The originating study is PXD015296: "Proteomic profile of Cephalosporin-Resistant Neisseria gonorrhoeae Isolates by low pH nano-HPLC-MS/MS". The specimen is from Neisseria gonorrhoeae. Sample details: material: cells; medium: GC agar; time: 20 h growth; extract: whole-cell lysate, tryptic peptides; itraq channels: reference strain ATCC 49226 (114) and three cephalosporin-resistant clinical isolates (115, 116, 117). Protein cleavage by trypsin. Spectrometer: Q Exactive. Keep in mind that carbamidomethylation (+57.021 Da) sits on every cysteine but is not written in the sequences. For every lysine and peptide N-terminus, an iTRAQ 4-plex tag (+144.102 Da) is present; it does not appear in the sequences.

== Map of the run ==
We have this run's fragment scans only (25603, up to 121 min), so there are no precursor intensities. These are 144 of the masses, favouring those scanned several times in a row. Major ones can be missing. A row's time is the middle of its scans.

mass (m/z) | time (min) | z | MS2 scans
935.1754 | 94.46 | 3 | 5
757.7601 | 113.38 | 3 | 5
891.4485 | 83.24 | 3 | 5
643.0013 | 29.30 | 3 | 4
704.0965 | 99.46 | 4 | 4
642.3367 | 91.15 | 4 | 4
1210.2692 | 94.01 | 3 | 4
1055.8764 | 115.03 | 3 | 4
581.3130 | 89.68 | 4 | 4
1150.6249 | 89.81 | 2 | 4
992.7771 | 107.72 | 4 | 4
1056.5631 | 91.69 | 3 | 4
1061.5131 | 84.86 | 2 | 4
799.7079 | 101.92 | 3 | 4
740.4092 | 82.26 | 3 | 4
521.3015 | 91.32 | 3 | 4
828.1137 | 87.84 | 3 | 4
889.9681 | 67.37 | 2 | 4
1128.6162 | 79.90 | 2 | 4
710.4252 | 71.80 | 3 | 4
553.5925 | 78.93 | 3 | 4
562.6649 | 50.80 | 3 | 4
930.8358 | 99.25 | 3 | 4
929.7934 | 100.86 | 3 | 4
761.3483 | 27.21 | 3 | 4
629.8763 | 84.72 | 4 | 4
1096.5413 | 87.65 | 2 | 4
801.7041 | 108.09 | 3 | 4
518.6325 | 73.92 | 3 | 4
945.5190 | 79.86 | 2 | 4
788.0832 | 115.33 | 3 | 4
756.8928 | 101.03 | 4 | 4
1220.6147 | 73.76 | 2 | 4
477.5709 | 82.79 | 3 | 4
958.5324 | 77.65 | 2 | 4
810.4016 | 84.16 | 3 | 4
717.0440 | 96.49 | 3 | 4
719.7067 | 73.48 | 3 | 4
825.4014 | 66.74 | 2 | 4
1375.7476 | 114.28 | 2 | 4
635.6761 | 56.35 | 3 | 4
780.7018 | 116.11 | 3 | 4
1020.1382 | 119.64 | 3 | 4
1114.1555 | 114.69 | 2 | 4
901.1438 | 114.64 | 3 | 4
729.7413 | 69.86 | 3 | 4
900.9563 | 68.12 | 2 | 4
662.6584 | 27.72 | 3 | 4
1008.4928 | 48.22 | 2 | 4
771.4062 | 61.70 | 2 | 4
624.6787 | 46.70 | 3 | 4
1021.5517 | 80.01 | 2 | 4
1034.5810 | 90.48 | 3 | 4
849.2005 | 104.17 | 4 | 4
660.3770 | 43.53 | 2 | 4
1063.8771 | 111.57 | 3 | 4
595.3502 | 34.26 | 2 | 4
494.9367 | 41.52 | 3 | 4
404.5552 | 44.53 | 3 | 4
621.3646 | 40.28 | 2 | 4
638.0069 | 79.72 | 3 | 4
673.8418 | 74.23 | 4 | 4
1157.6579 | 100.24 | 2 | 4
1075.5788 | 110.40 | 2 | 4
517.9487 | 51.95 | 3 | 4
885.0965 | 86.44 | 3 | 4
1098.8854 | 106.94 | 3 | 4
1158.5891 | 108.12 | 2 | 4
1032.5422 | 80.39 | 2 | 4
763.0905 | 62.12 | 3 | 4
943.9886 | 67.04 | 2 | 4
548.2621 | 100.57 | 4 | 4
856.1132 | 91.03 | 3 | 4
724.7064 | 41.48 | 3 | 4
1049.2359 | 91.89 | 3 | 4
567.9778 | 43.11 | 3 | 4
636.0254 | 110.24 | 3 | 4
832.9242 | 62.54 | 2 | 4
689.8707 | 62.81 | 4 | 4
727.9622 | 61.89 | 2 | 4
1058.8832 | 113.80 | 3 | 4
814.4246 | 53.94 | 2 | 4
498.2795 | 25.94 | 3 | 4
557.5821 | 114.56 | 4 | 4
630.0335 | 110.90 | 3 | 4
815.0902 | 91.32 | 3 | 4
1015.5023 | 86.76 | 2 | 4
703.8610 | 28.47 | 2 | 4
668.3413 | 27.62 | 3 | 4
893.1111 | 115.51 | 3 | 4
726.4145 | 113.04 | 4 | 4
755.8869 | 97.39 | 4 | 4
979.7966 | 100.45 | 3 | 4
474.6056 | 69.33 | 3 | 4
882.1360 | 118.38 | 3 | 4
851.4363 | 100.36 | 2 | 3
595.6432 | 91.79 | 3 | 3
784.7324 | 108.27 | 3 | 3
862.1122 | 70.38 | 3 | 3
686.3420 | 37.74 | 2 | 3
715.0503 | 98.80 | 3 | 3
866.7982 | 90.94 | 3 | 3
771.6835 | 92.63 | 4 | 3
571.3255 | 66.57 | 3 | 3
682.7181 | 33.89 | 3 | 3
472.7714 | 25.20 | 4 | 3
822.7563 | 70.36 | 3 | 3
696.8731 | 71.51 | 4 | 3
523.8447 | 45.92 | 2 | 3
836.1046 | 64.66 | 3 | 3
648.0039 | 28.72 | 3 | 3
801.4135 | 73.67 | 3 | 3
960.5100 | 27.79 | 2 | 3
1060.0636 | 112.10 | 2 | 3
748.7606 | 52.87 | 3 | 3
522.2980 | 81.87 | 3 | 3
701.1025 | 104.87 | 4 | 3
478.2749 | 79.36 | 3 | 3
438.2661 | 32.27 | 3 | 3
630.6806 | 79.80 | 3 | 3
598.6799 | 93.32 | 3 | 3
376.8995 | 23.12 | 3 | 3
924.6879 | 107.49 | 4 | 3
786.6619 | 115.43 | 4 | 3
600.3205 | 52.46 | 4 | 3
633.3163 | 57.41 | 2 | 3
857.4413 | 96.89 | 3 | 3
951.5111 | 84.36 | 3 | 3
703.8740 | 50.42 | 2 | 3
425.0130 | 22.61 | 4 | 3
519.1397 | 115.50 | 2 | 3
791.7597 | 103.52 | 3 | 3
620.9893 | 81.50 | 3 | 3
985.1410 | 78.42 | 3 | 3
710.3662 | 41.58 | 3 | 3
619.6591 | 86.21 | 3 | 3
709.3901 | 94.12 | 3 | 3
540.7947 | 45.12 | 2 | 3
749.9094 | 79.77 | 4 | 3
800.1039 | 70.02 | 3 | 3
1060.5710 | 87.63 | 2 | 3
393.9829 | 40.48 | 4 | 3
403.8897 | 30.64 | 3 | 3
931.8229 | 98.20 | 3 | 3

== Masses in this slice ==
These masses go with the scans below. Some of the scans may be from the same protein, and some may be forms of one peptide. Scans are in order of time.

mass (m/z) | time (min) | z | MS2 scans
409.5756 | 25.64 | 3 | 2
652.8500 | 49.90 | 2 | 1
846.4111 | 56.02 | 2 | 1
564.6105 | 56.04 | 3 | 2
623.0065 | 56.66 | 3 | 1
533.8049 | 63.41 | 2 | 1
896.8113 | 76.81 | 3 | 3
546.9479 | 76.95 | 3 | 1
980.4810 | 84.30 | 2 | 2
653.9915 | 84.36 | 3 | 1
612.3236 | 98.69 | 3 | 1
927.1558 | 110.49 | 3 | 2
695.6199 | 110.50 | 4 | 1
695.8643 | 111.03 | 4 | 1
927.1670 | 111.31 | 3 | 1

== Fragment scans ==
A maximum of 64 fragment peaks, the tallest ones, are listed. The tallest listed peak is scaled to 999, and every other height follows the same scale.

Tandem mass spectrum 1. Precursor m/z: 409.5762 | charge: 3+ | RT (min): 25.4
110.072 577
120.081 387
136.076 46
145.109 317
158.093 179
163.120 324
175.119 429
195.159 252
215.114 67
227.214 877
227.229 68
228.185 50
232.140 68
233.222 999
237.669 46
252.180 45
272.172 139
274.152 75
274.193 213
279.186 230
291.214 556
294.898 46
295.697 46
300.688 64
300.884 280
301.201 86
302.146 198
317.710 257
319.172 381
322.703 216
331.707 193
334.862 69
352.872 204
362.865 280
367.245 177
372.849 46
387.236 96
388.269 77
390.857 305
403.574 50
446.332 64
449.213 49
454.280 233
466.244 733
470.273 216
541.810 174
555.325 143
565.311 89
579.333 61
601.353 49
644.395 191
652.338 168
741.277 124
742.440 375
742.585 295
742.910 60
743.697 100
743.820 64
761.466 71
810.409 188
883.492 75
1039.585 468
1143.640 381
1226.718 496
Explained peaks: y1 +R 175.119, y2 +G 232.140, y3 +S 319.172, y4 +F 466.244, y5 +V 565.311, y6 +S 652.338, y8 +GT 810.409, b2++ +KG 237.669, b4++ +TS 331.707, b5 +V 761.466, y1-NH3 158.093, y2-NH3 215.114, y3-NH3 302.146, y4-NH3 449.213, y5-H2O++ 274.152, b3-H2O++ 279.186, b4-H2O 644.395, b4-H2O++ 322.703, a2 446.332, precursor-H2O+++ 403.574, imm. F 120.081, intact tag 145.109
Sequences that fit:
  KGTSVFSGR (99%)

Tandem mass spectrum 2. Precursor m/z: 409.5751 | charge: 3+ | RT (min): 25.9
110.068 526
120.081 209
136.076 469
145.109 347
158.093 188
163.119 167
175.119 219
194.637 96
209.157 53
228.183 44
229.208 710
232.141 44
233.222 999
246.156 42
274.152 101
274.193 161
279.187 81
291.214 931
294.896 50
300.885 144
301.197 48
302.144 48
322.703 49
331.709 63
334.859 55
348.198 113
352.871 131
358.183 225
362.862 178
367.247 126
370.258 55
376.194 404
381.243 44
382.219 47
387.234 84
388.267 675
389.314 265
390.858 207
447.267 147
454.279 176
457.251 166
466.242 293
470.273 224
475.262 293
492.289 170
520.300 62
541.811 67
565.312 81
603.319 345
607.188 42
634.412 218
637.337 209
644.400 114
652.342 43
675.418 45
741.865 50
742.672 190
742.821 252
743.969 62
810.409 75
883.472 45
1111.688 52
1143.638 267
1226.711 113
Same precursor as scan 1. Shared peaks include scan 1's b4++, y1, y2, y4, y5, y6 and y8.
Explained peaks: y1 +R 175.119, y2 +G 232.141, y4 +FS 466.242, y5 +V 565.312, y6 +S 652.342, y8 +GT 810.409, b1++ +K 209.157, b4++ +GTS 331.709, b5++ +V 381.243, y1-NH3 158.093, y3-NH3 302.144, y5-H2O++ 274.152, b3-H2O++ 279.187, b4-H2O 644.400, b4-H2O++ 322.703, a1 389.314, precursor 1226.711, imm. F 120.081, intact tag 145.109
Sequences that fit:
  KGTSVFSGR (99%)

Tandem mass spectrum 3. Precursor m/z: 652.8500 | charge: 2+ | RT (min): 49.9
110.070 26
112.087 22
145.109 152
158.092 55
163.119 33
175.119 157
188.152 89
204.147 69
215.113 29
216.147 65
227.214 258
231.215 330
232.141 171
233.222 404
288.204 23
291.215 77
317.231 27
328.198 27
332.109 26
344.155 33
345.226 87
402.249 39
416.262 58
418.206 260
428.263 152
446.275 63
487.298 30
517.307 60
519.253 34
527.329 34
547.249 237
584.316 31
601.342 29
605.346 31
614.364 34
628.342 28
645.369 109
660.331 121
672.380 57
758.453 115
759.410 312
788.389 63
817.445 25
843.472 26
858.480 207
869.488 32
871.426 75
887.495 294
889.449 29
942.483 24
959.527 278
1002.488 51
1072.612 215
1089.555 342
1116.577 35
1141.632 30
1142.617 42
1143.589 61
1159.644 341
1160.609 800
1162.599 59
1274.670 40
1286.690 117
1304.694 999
Explained peaks: y1 +R 175.119, y2 +G 232.141, y3 +L 345.226, y4 +A 416.262, y5 +T 517.307, y6 +Q 645.369, y7 +I 758.453, y8 +E 887.495, y10 +SD 1089.555, b1 +A 216.147, b3 +SD 418.206, b4 +E 547.249, b5 +I 660.331, b6 +Q 788.389, y1-NH3 158.092, y2-NH3 215.113, y3-NH3 328.198, y6-NH3 628.342, y8-H2O 869.488, b7-H2O 871.426, a1 188.152, a4 519.253, precursor 1304.694, internal-SDE 332.109, imm. R-NH3 112.087, intact tag 145.109
Sequences that fit:
  ASDEIQTALGR (99%)
Probable second peptide in the scan: SLTVSANAQLR, 2+, precursor 652.38. Ions: y2 288.204, b3 446.275, y4 487.298, y5 601.342, y6 672.380, y7 759.410, y8 858.480, y9 959.527, y10 1072.612

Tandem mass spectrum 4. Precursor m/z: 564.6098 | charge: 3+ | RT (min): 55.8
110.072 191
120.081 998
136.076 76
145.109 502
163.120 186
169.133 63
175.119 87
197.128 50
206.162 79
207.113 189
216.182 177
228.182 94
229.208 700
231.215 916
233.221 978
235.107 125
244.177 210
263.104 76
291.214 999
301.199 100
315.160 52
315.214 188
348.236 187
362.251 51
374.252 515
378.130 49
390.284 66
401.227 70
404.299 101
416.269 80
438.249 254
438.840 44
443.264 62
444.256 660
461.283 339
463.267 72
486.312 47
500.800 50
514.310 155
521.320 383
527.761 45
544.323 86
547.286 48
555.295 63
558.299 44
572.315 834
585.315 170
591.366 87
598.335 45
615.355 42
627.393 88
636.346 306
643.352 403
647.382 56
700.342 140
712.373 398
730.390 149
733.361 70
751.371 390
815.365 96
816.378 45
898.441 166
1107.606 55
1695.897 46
Explained peaks: y1 +K 291.214, y2 +M(+15.99) 438.249, y3 +F 585.315, y4 +D 700.342, y5 +D 815.365, b1 +V 244.177, b2 +A 315.214, b3 +E 444.256, b4 +Q 572.315, b5 +A 643.352, b6 +S 730.390, y2-CH4SO 374.252, y3-CH4SO 521.320, y4-CH4SO 636.346, y5-CH4SO 751.371, y6-CH4SO 898.441, b6-H2O 712.373, a1 216.182, a4 544.323, a5 615.355, internal-SF-CO 207.113, internal-SF 235.107, internal-FD 263.104, internal-FDD 378.130, imm. F 120.081, intact tag 145.109
Sequences that fit:
  VAEQASFDDFM(+15.99)K (99%)

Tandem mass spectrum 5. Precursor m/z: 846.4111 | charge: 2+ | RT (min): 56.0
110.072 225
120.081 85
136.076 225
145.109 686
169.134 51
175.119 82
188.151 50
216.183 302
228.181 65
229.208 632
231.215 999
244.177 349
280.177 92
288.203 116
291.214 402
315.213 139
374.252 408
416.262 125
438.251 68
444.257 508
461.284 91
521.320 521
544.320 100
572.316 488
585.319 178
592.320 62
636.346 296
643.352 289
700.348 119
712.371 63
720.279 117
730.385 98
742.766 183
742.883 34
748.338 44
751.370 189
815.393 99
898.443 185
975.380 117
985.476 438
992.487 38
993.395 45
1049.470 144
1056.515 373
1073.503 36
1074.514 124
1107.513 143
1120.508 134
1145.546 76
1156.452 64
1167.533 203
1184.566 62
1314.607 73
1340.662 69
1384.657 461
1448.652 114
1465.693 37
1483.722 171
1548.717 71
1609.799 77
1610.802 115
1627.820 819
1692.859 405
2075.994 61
The same neutral mass as scan 4, at another charge and at about the same time. The peaks in common include scan 4's b3, b4, b5, b6, y1, y2, y3 and y4.
Explained peaks: y1 +K 291.214, y2 +M(+15.99) 438.251, y3 +F 585.319, y4 +D 700.348, y7 +SFD 1049.470, y8 +A 1120.508, y11 +AEQ 1448.652, b1 +V 244.177, b2 +A 315.213, b3 +E 444.257, b4 +Q 572.316, b5 +A 643.352, b6 +S 730.385, b8 +FD 992.487, b9 +D 1107.513, y2-CH4SO 374.252, y3-CH4SO 521.320, y4-CH4SO 636.346, y5-CH4SO 751.370, y6-CH4SO 898.443, y7-CH4SO 985.476, y8-CH4SO 1056.515, y9-CH4SO 1184.566, y11-CH4SO 1384.657, b6-H2O 712.371, a1 216.183, a3 416.262, a4 544.320, imm. F 120.081, intact tag 145.109
Sequences that fit:
  VAEQASFDDFM(+15.99)K (99%)

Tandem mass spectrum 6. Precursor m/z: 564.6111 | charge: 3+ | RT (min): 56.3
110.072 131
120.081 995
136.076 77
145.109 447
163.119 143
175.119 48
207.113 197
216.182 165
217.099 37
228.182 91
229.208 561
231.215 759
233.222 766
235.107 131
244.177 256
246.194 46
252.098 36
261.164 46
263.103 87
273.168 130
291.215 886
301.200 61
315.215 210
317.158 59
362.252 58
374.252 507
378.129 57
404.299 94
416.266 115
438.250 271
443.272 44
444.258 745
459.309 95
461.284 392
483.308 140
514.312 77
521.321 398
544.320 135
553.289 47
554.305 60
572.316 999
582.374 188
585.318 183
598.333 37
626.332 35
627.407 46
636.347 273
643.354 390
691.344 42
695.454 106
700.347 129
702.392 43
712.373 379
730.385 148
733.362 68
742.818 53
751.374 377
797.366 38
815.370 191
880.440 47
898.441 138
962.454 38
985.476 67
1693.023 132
Same neutral mass as scan 5, in a different charge state and at about the same time. The peaks in common include scan 5's b3, b4, b5, b6, y1, y2, y3 and y4.
Explained peaks: y1 +K 291.215, y2 +M(+15.99) 438.250, y3 +F 585.318, y4 +D 700.347, y5 +D 815.370, b1 +V 244.177, b2 +A 315.215, b3 +E 444.258, b4 +Q 572.316, b5 +A 643.354, b6 +S 730.385, y2-CH4SO 374.252, y3-CH4SO 521.321, y4-CH4SO 636.347, y5-CH4SO 751.374, y5-H2O 797.366, y6-CH4SO 898.441, y7-CH4SO 985.476, b4-H2O 554.305, b5-NH3 626.332, b6-H2O 712.373, a1 216.182, a3 416.266, a4 544.320, a6 702.392, internal-SF-CO 207.113, internal-SF-H2O 217.099, internal-SF 235.107, internal-FD 263.103, internal-FDD 378.129, imm. F 120.081, intact tag 145.109
Sequences that fit:
  VAEQASFDDFM(+15.99)K (99%)

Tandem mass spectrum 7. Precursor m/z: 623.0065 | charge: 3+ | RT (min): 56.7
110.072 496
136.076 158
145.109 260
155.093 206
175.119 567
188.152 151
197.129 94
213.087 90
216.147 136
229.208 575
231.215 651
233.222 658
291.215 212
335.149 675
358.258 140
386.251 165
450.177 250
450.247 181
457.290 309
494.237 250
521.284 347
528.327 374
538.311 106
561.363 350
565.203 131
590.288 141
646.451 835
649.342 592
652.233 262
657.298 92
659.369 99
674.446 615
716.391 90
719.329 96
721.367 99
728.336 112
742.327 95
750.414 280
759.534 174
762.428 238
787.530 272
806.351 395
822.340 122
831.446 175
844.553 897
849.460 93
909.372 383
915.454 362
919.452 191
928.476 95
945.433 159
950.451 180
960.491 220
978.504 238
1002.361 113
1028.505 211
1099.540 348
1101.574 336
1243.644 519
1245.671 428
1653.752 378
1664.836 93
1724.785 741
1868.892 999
Explained peaks: y1 +R 175.119, y2 +C 335.149, y3 +D 450.177, y4 +N(+0.98) 565.203, y5 +S 652.233, y7 +GL 822.340, y8 +S 909.372, b3 +KSG 561.363, b4 +L 674.446, b5 +L 787.530, b6 +G 844.553, a4 646.451, a5 759.534, intact tag 145.109
Sequences that fit:
  KSGLLGISGLSN(+0.98)DCR as its M+1 isotope (90%)

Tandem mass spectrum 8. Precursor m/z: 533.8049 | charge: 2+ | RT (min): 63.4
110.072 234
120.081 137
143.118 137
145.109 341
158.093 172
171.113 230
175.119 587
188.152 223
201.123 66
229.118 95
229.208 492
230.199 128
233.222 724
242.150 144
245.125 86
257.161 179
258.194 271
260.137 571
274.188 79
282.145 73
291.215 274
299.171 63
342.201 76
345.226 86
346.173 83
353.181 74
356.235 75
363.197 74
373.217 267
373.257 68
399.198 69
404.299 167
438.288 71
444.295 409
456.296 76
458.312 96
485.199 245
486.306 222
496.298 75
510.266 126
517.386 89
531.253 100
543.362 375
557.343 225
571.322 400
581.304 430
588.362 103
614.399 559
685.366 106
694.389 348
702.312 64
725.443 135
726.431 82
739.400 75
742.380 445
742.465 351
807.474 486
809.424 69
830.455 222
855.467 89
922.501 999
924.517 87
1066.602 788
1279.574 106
Explained peaks: y1 +R 175.119, y3 +TS 363.197, y4 +F 510.266, y5 +A 581.304, y6 +L 694.389, y7 +L 807.474, b1 +D 260.137, b2 +L 373.217, b3 +L 486.306, b4 +A 557.343, y1-NH3 158.093, y2-NH3 245.125, y3-NH3 346.173, a2 345.226, a3 458.312, precursor 1066.602, imm. F 120.081, intact tag 145.109
Sequences that fit:
  DLLAFTSR (99%)
Probable second peptide in the scan: IPTDNGLQAVAVVR, 3+, precursor 532.98. Ions: y2 274.188, y3 373.257, y4 444.295, b3 456.296, y5 543.362, b4 571.322, y6 614.399, b5 685.366, b7 855.467

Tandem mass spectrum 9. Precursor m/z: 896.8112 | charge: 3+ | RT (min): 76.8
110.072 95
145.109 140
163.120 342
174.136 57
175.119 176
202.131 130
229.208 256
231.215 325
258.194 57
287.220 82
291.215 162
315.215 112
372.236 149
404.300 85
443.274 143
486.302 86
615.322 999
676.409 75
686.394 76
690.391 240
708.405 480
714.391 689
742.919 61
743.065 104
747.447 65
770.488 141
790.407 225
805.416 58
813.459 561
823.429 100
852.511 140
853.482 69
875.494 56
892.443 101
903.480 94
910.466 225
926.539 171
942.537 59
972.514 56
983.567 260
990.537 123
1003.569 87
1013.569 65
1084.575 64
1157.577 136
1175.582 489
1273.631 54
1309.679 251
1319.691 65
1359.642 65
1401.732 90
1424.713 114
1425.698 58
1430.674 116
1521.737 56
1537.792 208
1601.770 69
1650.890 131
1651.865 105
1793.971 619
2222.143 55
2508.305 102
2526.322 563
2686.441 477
Explained peaks: nothing assigned
Sequences that fit: no peptide assigned

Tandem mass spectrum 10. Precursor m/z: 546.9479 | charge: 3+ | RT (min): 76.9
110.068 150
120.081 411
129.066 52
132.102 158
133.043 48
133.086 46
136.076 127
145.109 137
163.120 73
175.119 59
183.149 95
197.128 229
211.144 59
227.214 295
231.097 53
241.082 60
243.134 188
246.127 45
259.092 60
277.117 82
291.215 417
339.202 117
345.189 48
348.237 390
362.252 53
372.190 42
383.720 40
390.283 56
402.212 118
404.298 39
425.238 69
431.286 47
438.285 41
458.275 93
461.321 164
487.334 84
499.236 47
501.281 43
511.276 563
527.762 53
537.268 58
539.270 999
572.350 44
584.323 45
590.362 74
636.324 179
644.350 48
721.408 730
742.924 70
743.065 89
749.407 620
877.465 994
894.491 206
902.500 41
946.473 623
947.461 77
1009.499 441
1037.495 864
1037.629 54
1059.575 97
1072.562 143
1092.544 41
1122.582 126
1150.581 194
Explained peaks: y1 +I 132.102, b2 +AE 345.189, b3 +G 402.212, b4 +H 539.270, b5 +P 636.324, b6 +L 749.407, b7 +Q 877.465, b8 +C 1037.495, b9 +I 1150.581, y2-H2O 243.134, a4 511.276, a6 721.408, a8 1009.499, a9 1122.582, internal-PLQ 339.202, internal-PLQC 499.236, imm. C(cam) 133.043, intact tag 145.109
Sequences that fit:
  AEGHPLQCIVEEI (99%)

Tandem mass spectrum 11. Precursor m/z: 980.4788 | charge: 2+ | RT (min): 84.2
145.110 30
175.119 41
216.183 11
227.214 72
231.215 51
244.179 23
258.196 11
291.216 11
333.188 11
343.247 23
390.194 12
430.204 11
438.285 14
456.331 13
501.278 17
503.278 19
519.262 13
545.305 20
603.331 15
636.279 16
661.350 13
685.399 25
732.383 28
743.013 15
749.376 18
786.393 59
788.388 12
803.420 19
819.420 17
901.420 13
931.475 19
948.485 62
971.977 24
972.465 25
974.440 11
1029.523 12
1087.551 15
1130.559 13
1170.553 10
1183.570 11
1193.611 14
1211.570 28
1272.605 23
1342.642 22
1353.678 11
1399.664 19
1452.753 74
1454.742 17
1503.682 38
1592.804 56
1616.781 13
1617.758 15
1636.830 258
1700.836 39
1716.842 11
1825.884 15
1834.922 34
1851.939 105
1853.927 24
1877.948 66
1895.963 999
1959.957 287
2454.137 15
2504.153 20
Explained peaks: y1 +R 175.119, y3 +GT 333.188, y16 1700.836, b5 636.279, b10 1211.570, y7-CH4SO 685.399, y16-CH4SO 1636.830, b3-H2O 430.204, a10 1183.570, precursor-CH4SO++ 948.485, precursor-NH3++ 971.977, precursor 1959.957, intact tag 145.110
Sequences that fit:
  DTSMGLTPLEGLVM(+15.99)GTR plus a sodium ion in place of a proton (+21.982 Da), site not determined (40%)
  anything else (60%)

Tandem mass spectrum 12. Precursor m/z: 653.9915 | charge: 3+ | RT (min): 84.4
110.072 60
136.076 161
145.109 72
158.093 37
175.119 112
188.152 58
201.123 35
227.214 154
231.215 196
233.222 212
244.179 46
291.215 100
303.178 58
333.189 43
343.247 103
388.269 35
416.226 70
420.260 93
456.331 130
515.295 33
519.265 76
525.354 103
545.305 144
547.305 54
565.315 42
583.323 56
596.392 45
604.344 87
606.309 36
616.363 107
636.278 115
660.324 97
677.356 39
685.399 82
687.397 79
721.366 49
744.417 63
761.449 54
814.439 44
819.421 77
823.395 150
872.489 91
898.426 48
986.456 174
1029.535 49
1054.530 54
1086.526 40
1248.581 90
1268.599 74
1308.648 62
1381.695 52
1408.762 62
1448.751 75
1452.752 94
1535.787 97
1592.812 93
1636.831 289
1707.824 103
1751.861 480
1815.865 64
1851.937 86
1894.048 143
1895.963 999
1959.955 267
Explained peaks: y1 +R 175.119, y3 +GT 333.189, y11++ 606.309, b5 636.278, b11 1268.599, b12 +L 1381.695, y1-NH3 158.093, y4-CH4SO 416.226, y5-CH4SO 515.295, y7-CH4SO 685.399, y14-CH4SO 1448.751, y15-CH4SO 1535.787, y16-CH4SO 1636.831, precursor 1959.955, intact tag 145.109
Sequences that fit:
  DTSMGLTPLEGLVM(+15.99)GTR, carrying a sodium ion in place of a proton (+21.982 Da) at an undetermined site (35%)
  anything else (65%)

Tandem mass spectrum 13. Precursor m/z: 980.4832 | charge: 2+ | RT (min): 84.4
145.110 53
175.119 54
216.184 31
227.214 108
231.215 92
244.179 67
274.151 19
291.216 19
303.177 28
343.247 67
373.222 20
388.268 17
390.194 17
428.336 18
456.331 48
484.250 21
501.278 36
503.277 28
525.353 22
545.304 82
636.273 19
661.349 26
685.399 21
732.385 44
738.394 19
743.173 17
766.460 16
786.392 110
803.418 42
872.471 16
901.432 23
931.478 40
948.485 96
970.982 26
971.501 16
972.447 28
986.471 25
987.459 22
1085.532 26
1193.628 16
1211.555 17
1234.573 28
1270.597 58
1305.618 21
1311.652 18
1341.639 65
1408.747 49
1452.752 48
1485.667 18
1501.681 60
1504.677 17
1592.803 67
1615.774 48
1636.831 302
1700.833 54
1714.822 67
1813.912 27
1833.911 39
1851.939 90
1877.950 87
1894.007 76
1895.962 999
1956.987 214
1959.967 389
Explained peaks: y1 +R 175.119, y16 1700.833, b5 636.273, b10 1211.555, y7-CH4SO 685.399, y7-NH3 732.385, y16-CH4SO 1636.831, precursor-CH4SO++ 948.485, precursor 1959.967, intact tag 145.110
Sequences that fit:
  DTSMGLTPLEGLVM(+15.99)GTR plus a sodium ion in place of a proton (+21.982 Da), site not determined (30%)
  anything else (70%)

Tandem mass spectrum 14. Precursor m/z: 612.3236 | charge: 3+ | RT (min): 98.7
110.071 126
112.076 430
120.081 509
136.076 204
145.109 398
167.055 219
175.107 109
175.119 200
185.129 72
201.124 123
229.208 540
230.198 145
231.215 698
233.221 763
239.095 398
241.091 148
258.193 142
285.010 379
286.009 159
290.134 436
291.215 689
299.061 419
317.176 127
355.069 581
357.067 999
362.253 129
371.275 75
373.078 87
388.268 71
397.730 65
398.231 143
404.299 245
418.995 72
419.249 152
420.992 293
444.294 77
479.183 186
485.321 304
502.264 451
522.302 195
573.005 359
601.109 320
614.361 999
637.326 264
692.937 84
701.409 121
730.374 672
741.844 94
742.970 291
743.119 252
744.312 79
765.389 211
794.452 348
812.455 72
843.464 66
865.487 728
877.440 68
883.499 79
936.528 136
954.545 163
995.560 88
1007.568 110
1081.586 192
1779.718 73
Explained peaks: y1 +R 175.119, y4 +FIS 522.302, y5 +D 637.326, y6 +Q 765.389, b1 +I 258.193, b3 +ED 502.264, b5 +ID 730.374, b6 +L 843.464, a1 230.198, imm. F 120.081, intact tag 145.109
Sequences that fit:
  IEDIDLNLQDFISR (90%)

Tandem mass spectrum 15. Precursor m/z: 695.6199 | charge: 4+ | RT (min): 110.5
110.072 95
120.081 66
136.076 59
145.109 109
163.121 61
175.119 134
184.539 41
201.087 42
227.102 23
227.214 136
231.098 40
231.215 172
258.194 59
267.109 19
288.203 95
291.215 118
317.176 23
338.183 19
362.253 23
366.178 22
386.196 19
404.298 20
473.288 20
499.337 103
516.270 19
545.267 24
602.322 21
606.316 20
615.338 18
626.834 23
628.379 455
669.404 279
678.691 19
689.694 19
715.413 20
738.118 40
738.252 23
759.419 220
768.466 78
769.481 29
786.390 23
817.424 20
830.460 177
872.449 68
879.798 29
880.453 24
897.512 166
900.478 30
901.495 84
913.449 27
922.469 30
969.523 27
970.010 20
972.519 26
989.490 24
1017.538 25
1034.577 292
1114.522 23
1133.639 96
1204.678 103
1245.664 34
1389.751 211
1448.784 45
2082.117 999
Explained peaks: y1 +R 175.119, y2 +L 288.203, y6 669.404, y7 +V 768.466, y8 +E 897.512, y9 +H 1034.577, y10 +V 1133.639, y11 +A 1204.678, y13 +ML 1448.784, b1 +I 258.194, b3 +LQ 499.337, b4 +E 628.379, b5 +M 759.419, b6 +A 830.460, b7 +A 901.495, b8 +A 972.519, y9-NH3 1017.538, internal-AE 201.087, internal-ET 231.098, internal-HE 267.109, internal-VHE 366.178, imm. H 110.072, intact tag 145.109
Sequences that fit:
  ILQEMAAAETEMLAVHEVPQGVLR (99%)

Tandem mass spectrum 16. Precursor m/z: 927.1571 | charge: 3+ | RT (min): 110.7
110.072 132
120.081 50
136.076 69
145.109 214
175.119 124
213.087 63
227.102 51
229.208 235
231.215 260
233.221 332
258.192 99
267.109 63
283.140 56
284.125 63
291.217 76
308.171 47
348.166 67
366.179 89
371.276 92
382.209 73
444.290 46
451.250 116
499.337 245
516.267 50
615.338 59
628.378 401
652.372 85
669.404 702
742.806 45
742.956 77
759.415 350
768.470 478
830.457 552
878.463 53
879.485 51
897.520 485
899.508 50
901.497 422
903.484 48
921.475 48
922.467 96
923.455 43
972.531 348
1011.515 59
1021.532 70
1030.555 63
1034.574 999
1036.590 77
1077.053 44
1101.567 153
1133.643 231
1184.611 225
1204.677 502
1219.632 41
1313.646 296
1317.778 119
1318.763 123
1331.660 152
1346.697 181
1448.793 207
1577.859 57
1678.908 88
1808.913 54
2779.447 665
The same neutral mass as scan 15, in a different charge state and at about the same time. The peaks in common include scan 15's y1, y6, y7, y8, y9, y10, y11 and y13.
Explained peaks: y1 +R 175.119, y4 +GVL 444.290, y6 +PQ 669.404, y7 +V 768.470, y8 +E 897.520, y9 +H 1034.574, y10 +V 1133.643, y11 +A 1204.677, y12 +L 1317.778, y13 +M 1448.793, y14 +E 1577.859, y15 +T 1678.908, b1 +I 258.192, b2 +L 371.276, b3 +Q 499.337, b4 +E 628.378, b5 +M 759.415, b6 +A 830.457, b7 +A 901.497, b8 +A 972.531, b9 +E 1101.567, b11 +TE 1331.660, y6-NH3 652.372, b10-H2O 1184.611, b11-H2O 1313.646, precursor-NH3+++ 921.475, precursor 2779.447, internal-HE 267.109, internal-PQG 283.140, internal-AVH 308.171, internal-VHE-H2O 348.166, internal-VHE 366.179, internal-VPQG 382.209, imm. H 110.072, intact tag 145.109
Sequences that fit:
  ILQEMAAAETEMLAVHEVPQGVLR (99%)

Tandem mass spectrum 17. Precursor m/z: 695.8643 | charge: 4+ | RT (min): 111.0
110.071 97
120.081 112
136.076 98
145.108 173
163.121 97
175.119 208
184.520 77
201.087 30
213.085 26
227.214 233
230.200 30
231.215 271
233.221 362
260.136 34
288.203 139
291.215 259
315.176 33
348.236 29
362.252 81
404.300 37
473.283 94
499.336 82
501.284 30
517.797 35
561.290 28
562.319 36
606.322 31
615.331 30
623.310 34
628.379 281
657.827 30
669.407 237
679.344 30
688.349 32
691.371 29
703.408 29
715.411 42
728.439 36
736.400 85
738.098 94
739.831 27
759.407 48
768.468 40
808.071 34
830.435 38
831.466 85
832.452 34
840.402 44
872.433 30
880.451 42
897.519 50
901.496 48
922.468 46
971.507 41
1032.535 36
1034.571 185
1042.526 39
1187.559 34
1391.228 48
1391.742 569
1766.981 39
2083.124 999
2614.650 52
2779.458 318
Explained peaks: y1 +R 175.119, y2 +L 288.203, y6 669.407, y7 +V 768.468, y8 +E 897.519, y9 +H 1034.571, y9++ 517.797, b3 +ILQ 499.336, b4 +E 628.379, b5 +M 759.407, b7 +AA 901.496, a1 230.200, precursor-NH3++++ 691.371, precursor 2779.458, imm. H 110.071, intact tag 145.108
Sequences that fit:
  ILQEMAAAETEMLAVHEVPQGVLR as its M+1 isotope (90%)

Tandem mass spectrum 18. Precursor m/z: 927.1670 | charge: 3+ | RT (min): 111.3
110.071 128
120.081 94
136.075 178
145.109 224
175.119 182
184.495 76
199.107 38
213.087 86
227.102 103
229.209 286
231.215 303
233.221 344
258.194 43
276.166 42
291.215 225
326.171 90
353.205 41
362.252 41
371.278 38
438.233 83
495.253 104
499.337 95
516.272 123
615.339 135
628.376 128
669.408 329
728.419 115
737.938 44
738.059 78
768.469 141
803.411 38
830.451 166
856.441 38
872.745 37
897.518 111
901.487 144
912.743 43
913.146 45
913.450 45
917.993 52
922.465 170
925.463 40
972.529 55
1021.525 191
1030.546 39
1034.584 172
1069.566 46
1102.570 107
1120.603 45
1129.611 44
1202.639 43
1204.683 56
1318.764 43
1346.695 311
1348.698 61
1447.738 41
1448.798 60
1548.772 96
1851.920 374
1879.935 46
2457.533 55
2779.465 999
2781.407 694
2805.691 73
Same neutral mass as scan 15, at another charge. Shared peaks include scan 15's b8, y1, y6, y7, y8, y9, y11 and y13.
Explained peaks: y1 +R 175.119, y6 669.408, y7 +V 768.469, y8 +E 897.518, y9 +H 1034.584, y11 +AV 1204.683, y13 +ML 1448.798, b1 +I 258.194, b2 +L 371.278, b3 +Q 499.337, b4 +E 628.376, b6 +MA 830.451, b7 +A 901.487, b8 +A 972.529, b10 +ET 1202.639, precursor 2779.465, internal-EVP 326.171, imm. H 110.071, intact tag 145.109
Sequences that fit:
  ILQEMAAAETEMLAVHEVPQGVLR (90%)
Probable second peptide in the scan: AHYVLM(+15.99)NIETTPEVVGELETAFR, 3+, precursor 927.14. Ions: b2 353.205, b3 516.272, b4 615.339, b5 728.419, y8 922.465, y10 1120.603, y12 1346.695, y13 1447.738

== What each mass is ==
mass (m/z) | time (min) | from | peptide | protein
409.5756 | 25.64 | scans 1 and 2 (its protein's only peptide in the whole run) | KGTSVFSGR | tldD (rests on one peptide)
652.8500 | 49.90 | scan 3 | ASDEIQTALGR | priA
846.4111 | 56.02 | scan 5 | VAEQASFDDFM(+15.99)K | metG
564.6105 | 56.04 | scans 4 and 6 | VAEQASFDDFM(+15.99)K | metG
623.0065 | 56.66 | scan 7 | KSGLLGISGLSN(+0.98)DCR as its M+1 isotope | ackA
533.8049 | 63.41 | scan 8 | DLLAFTSR | priA
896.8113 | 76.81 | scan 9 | unknown | -
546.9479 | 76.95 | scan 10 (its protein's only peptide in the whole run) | AEGHPLQCIVEEI | clpS (rests on one peptide)
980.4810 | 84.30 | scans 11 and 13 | DTSMGLTPLEGLVM(+15.99)GTR with a sodium ion in place of a proton (+21.982 Da) (unlocalised) (only a guess) | ackA, if the peptide is right
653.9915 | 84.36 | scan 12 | DTSMGLTPLEGLVM(+15.99)GTR, carrying a sodium ion in place of a proton (+21.982 Da) at an undetermined site (only a guess) | ackA, if the peptide is right
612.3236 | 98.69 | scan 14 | IEDIDLNLQDFISR | metG
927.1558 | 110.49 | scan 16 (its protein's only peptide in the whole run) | ILQEMAAAETEMLAVHEVPQGVLR | yafC (rests on one peptide)
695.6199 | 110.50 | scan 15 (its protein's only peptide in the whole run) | ILQEMAAAETEMLAVHEVPQGVLR | yafC (rests on one peptide)
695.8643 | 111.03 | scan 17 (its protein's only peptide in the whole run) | ILQEMAAAETEMLAVHEVPQGVLR as its M+1 isotope | yafC (rests on one peptide)
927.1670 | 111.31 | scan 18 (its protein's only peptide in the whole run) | ILQEMAAAETEMLAVHEVPQGVLR | yafC (rests on one peptide)

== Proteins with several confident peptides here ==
- Scans 3 and 8: 2 peptides of Replication restart protein PriA (priA, Q5F6V8). These scans cover residues 77-84 and 204-214 of its 729 residues.
- Scans 4, 5, 6 and 14: 2 peptides of Methionine--tRNA ligase (metG, B4RPM0). These scans cover residues 410-423 and 608-619 of its 719 residues.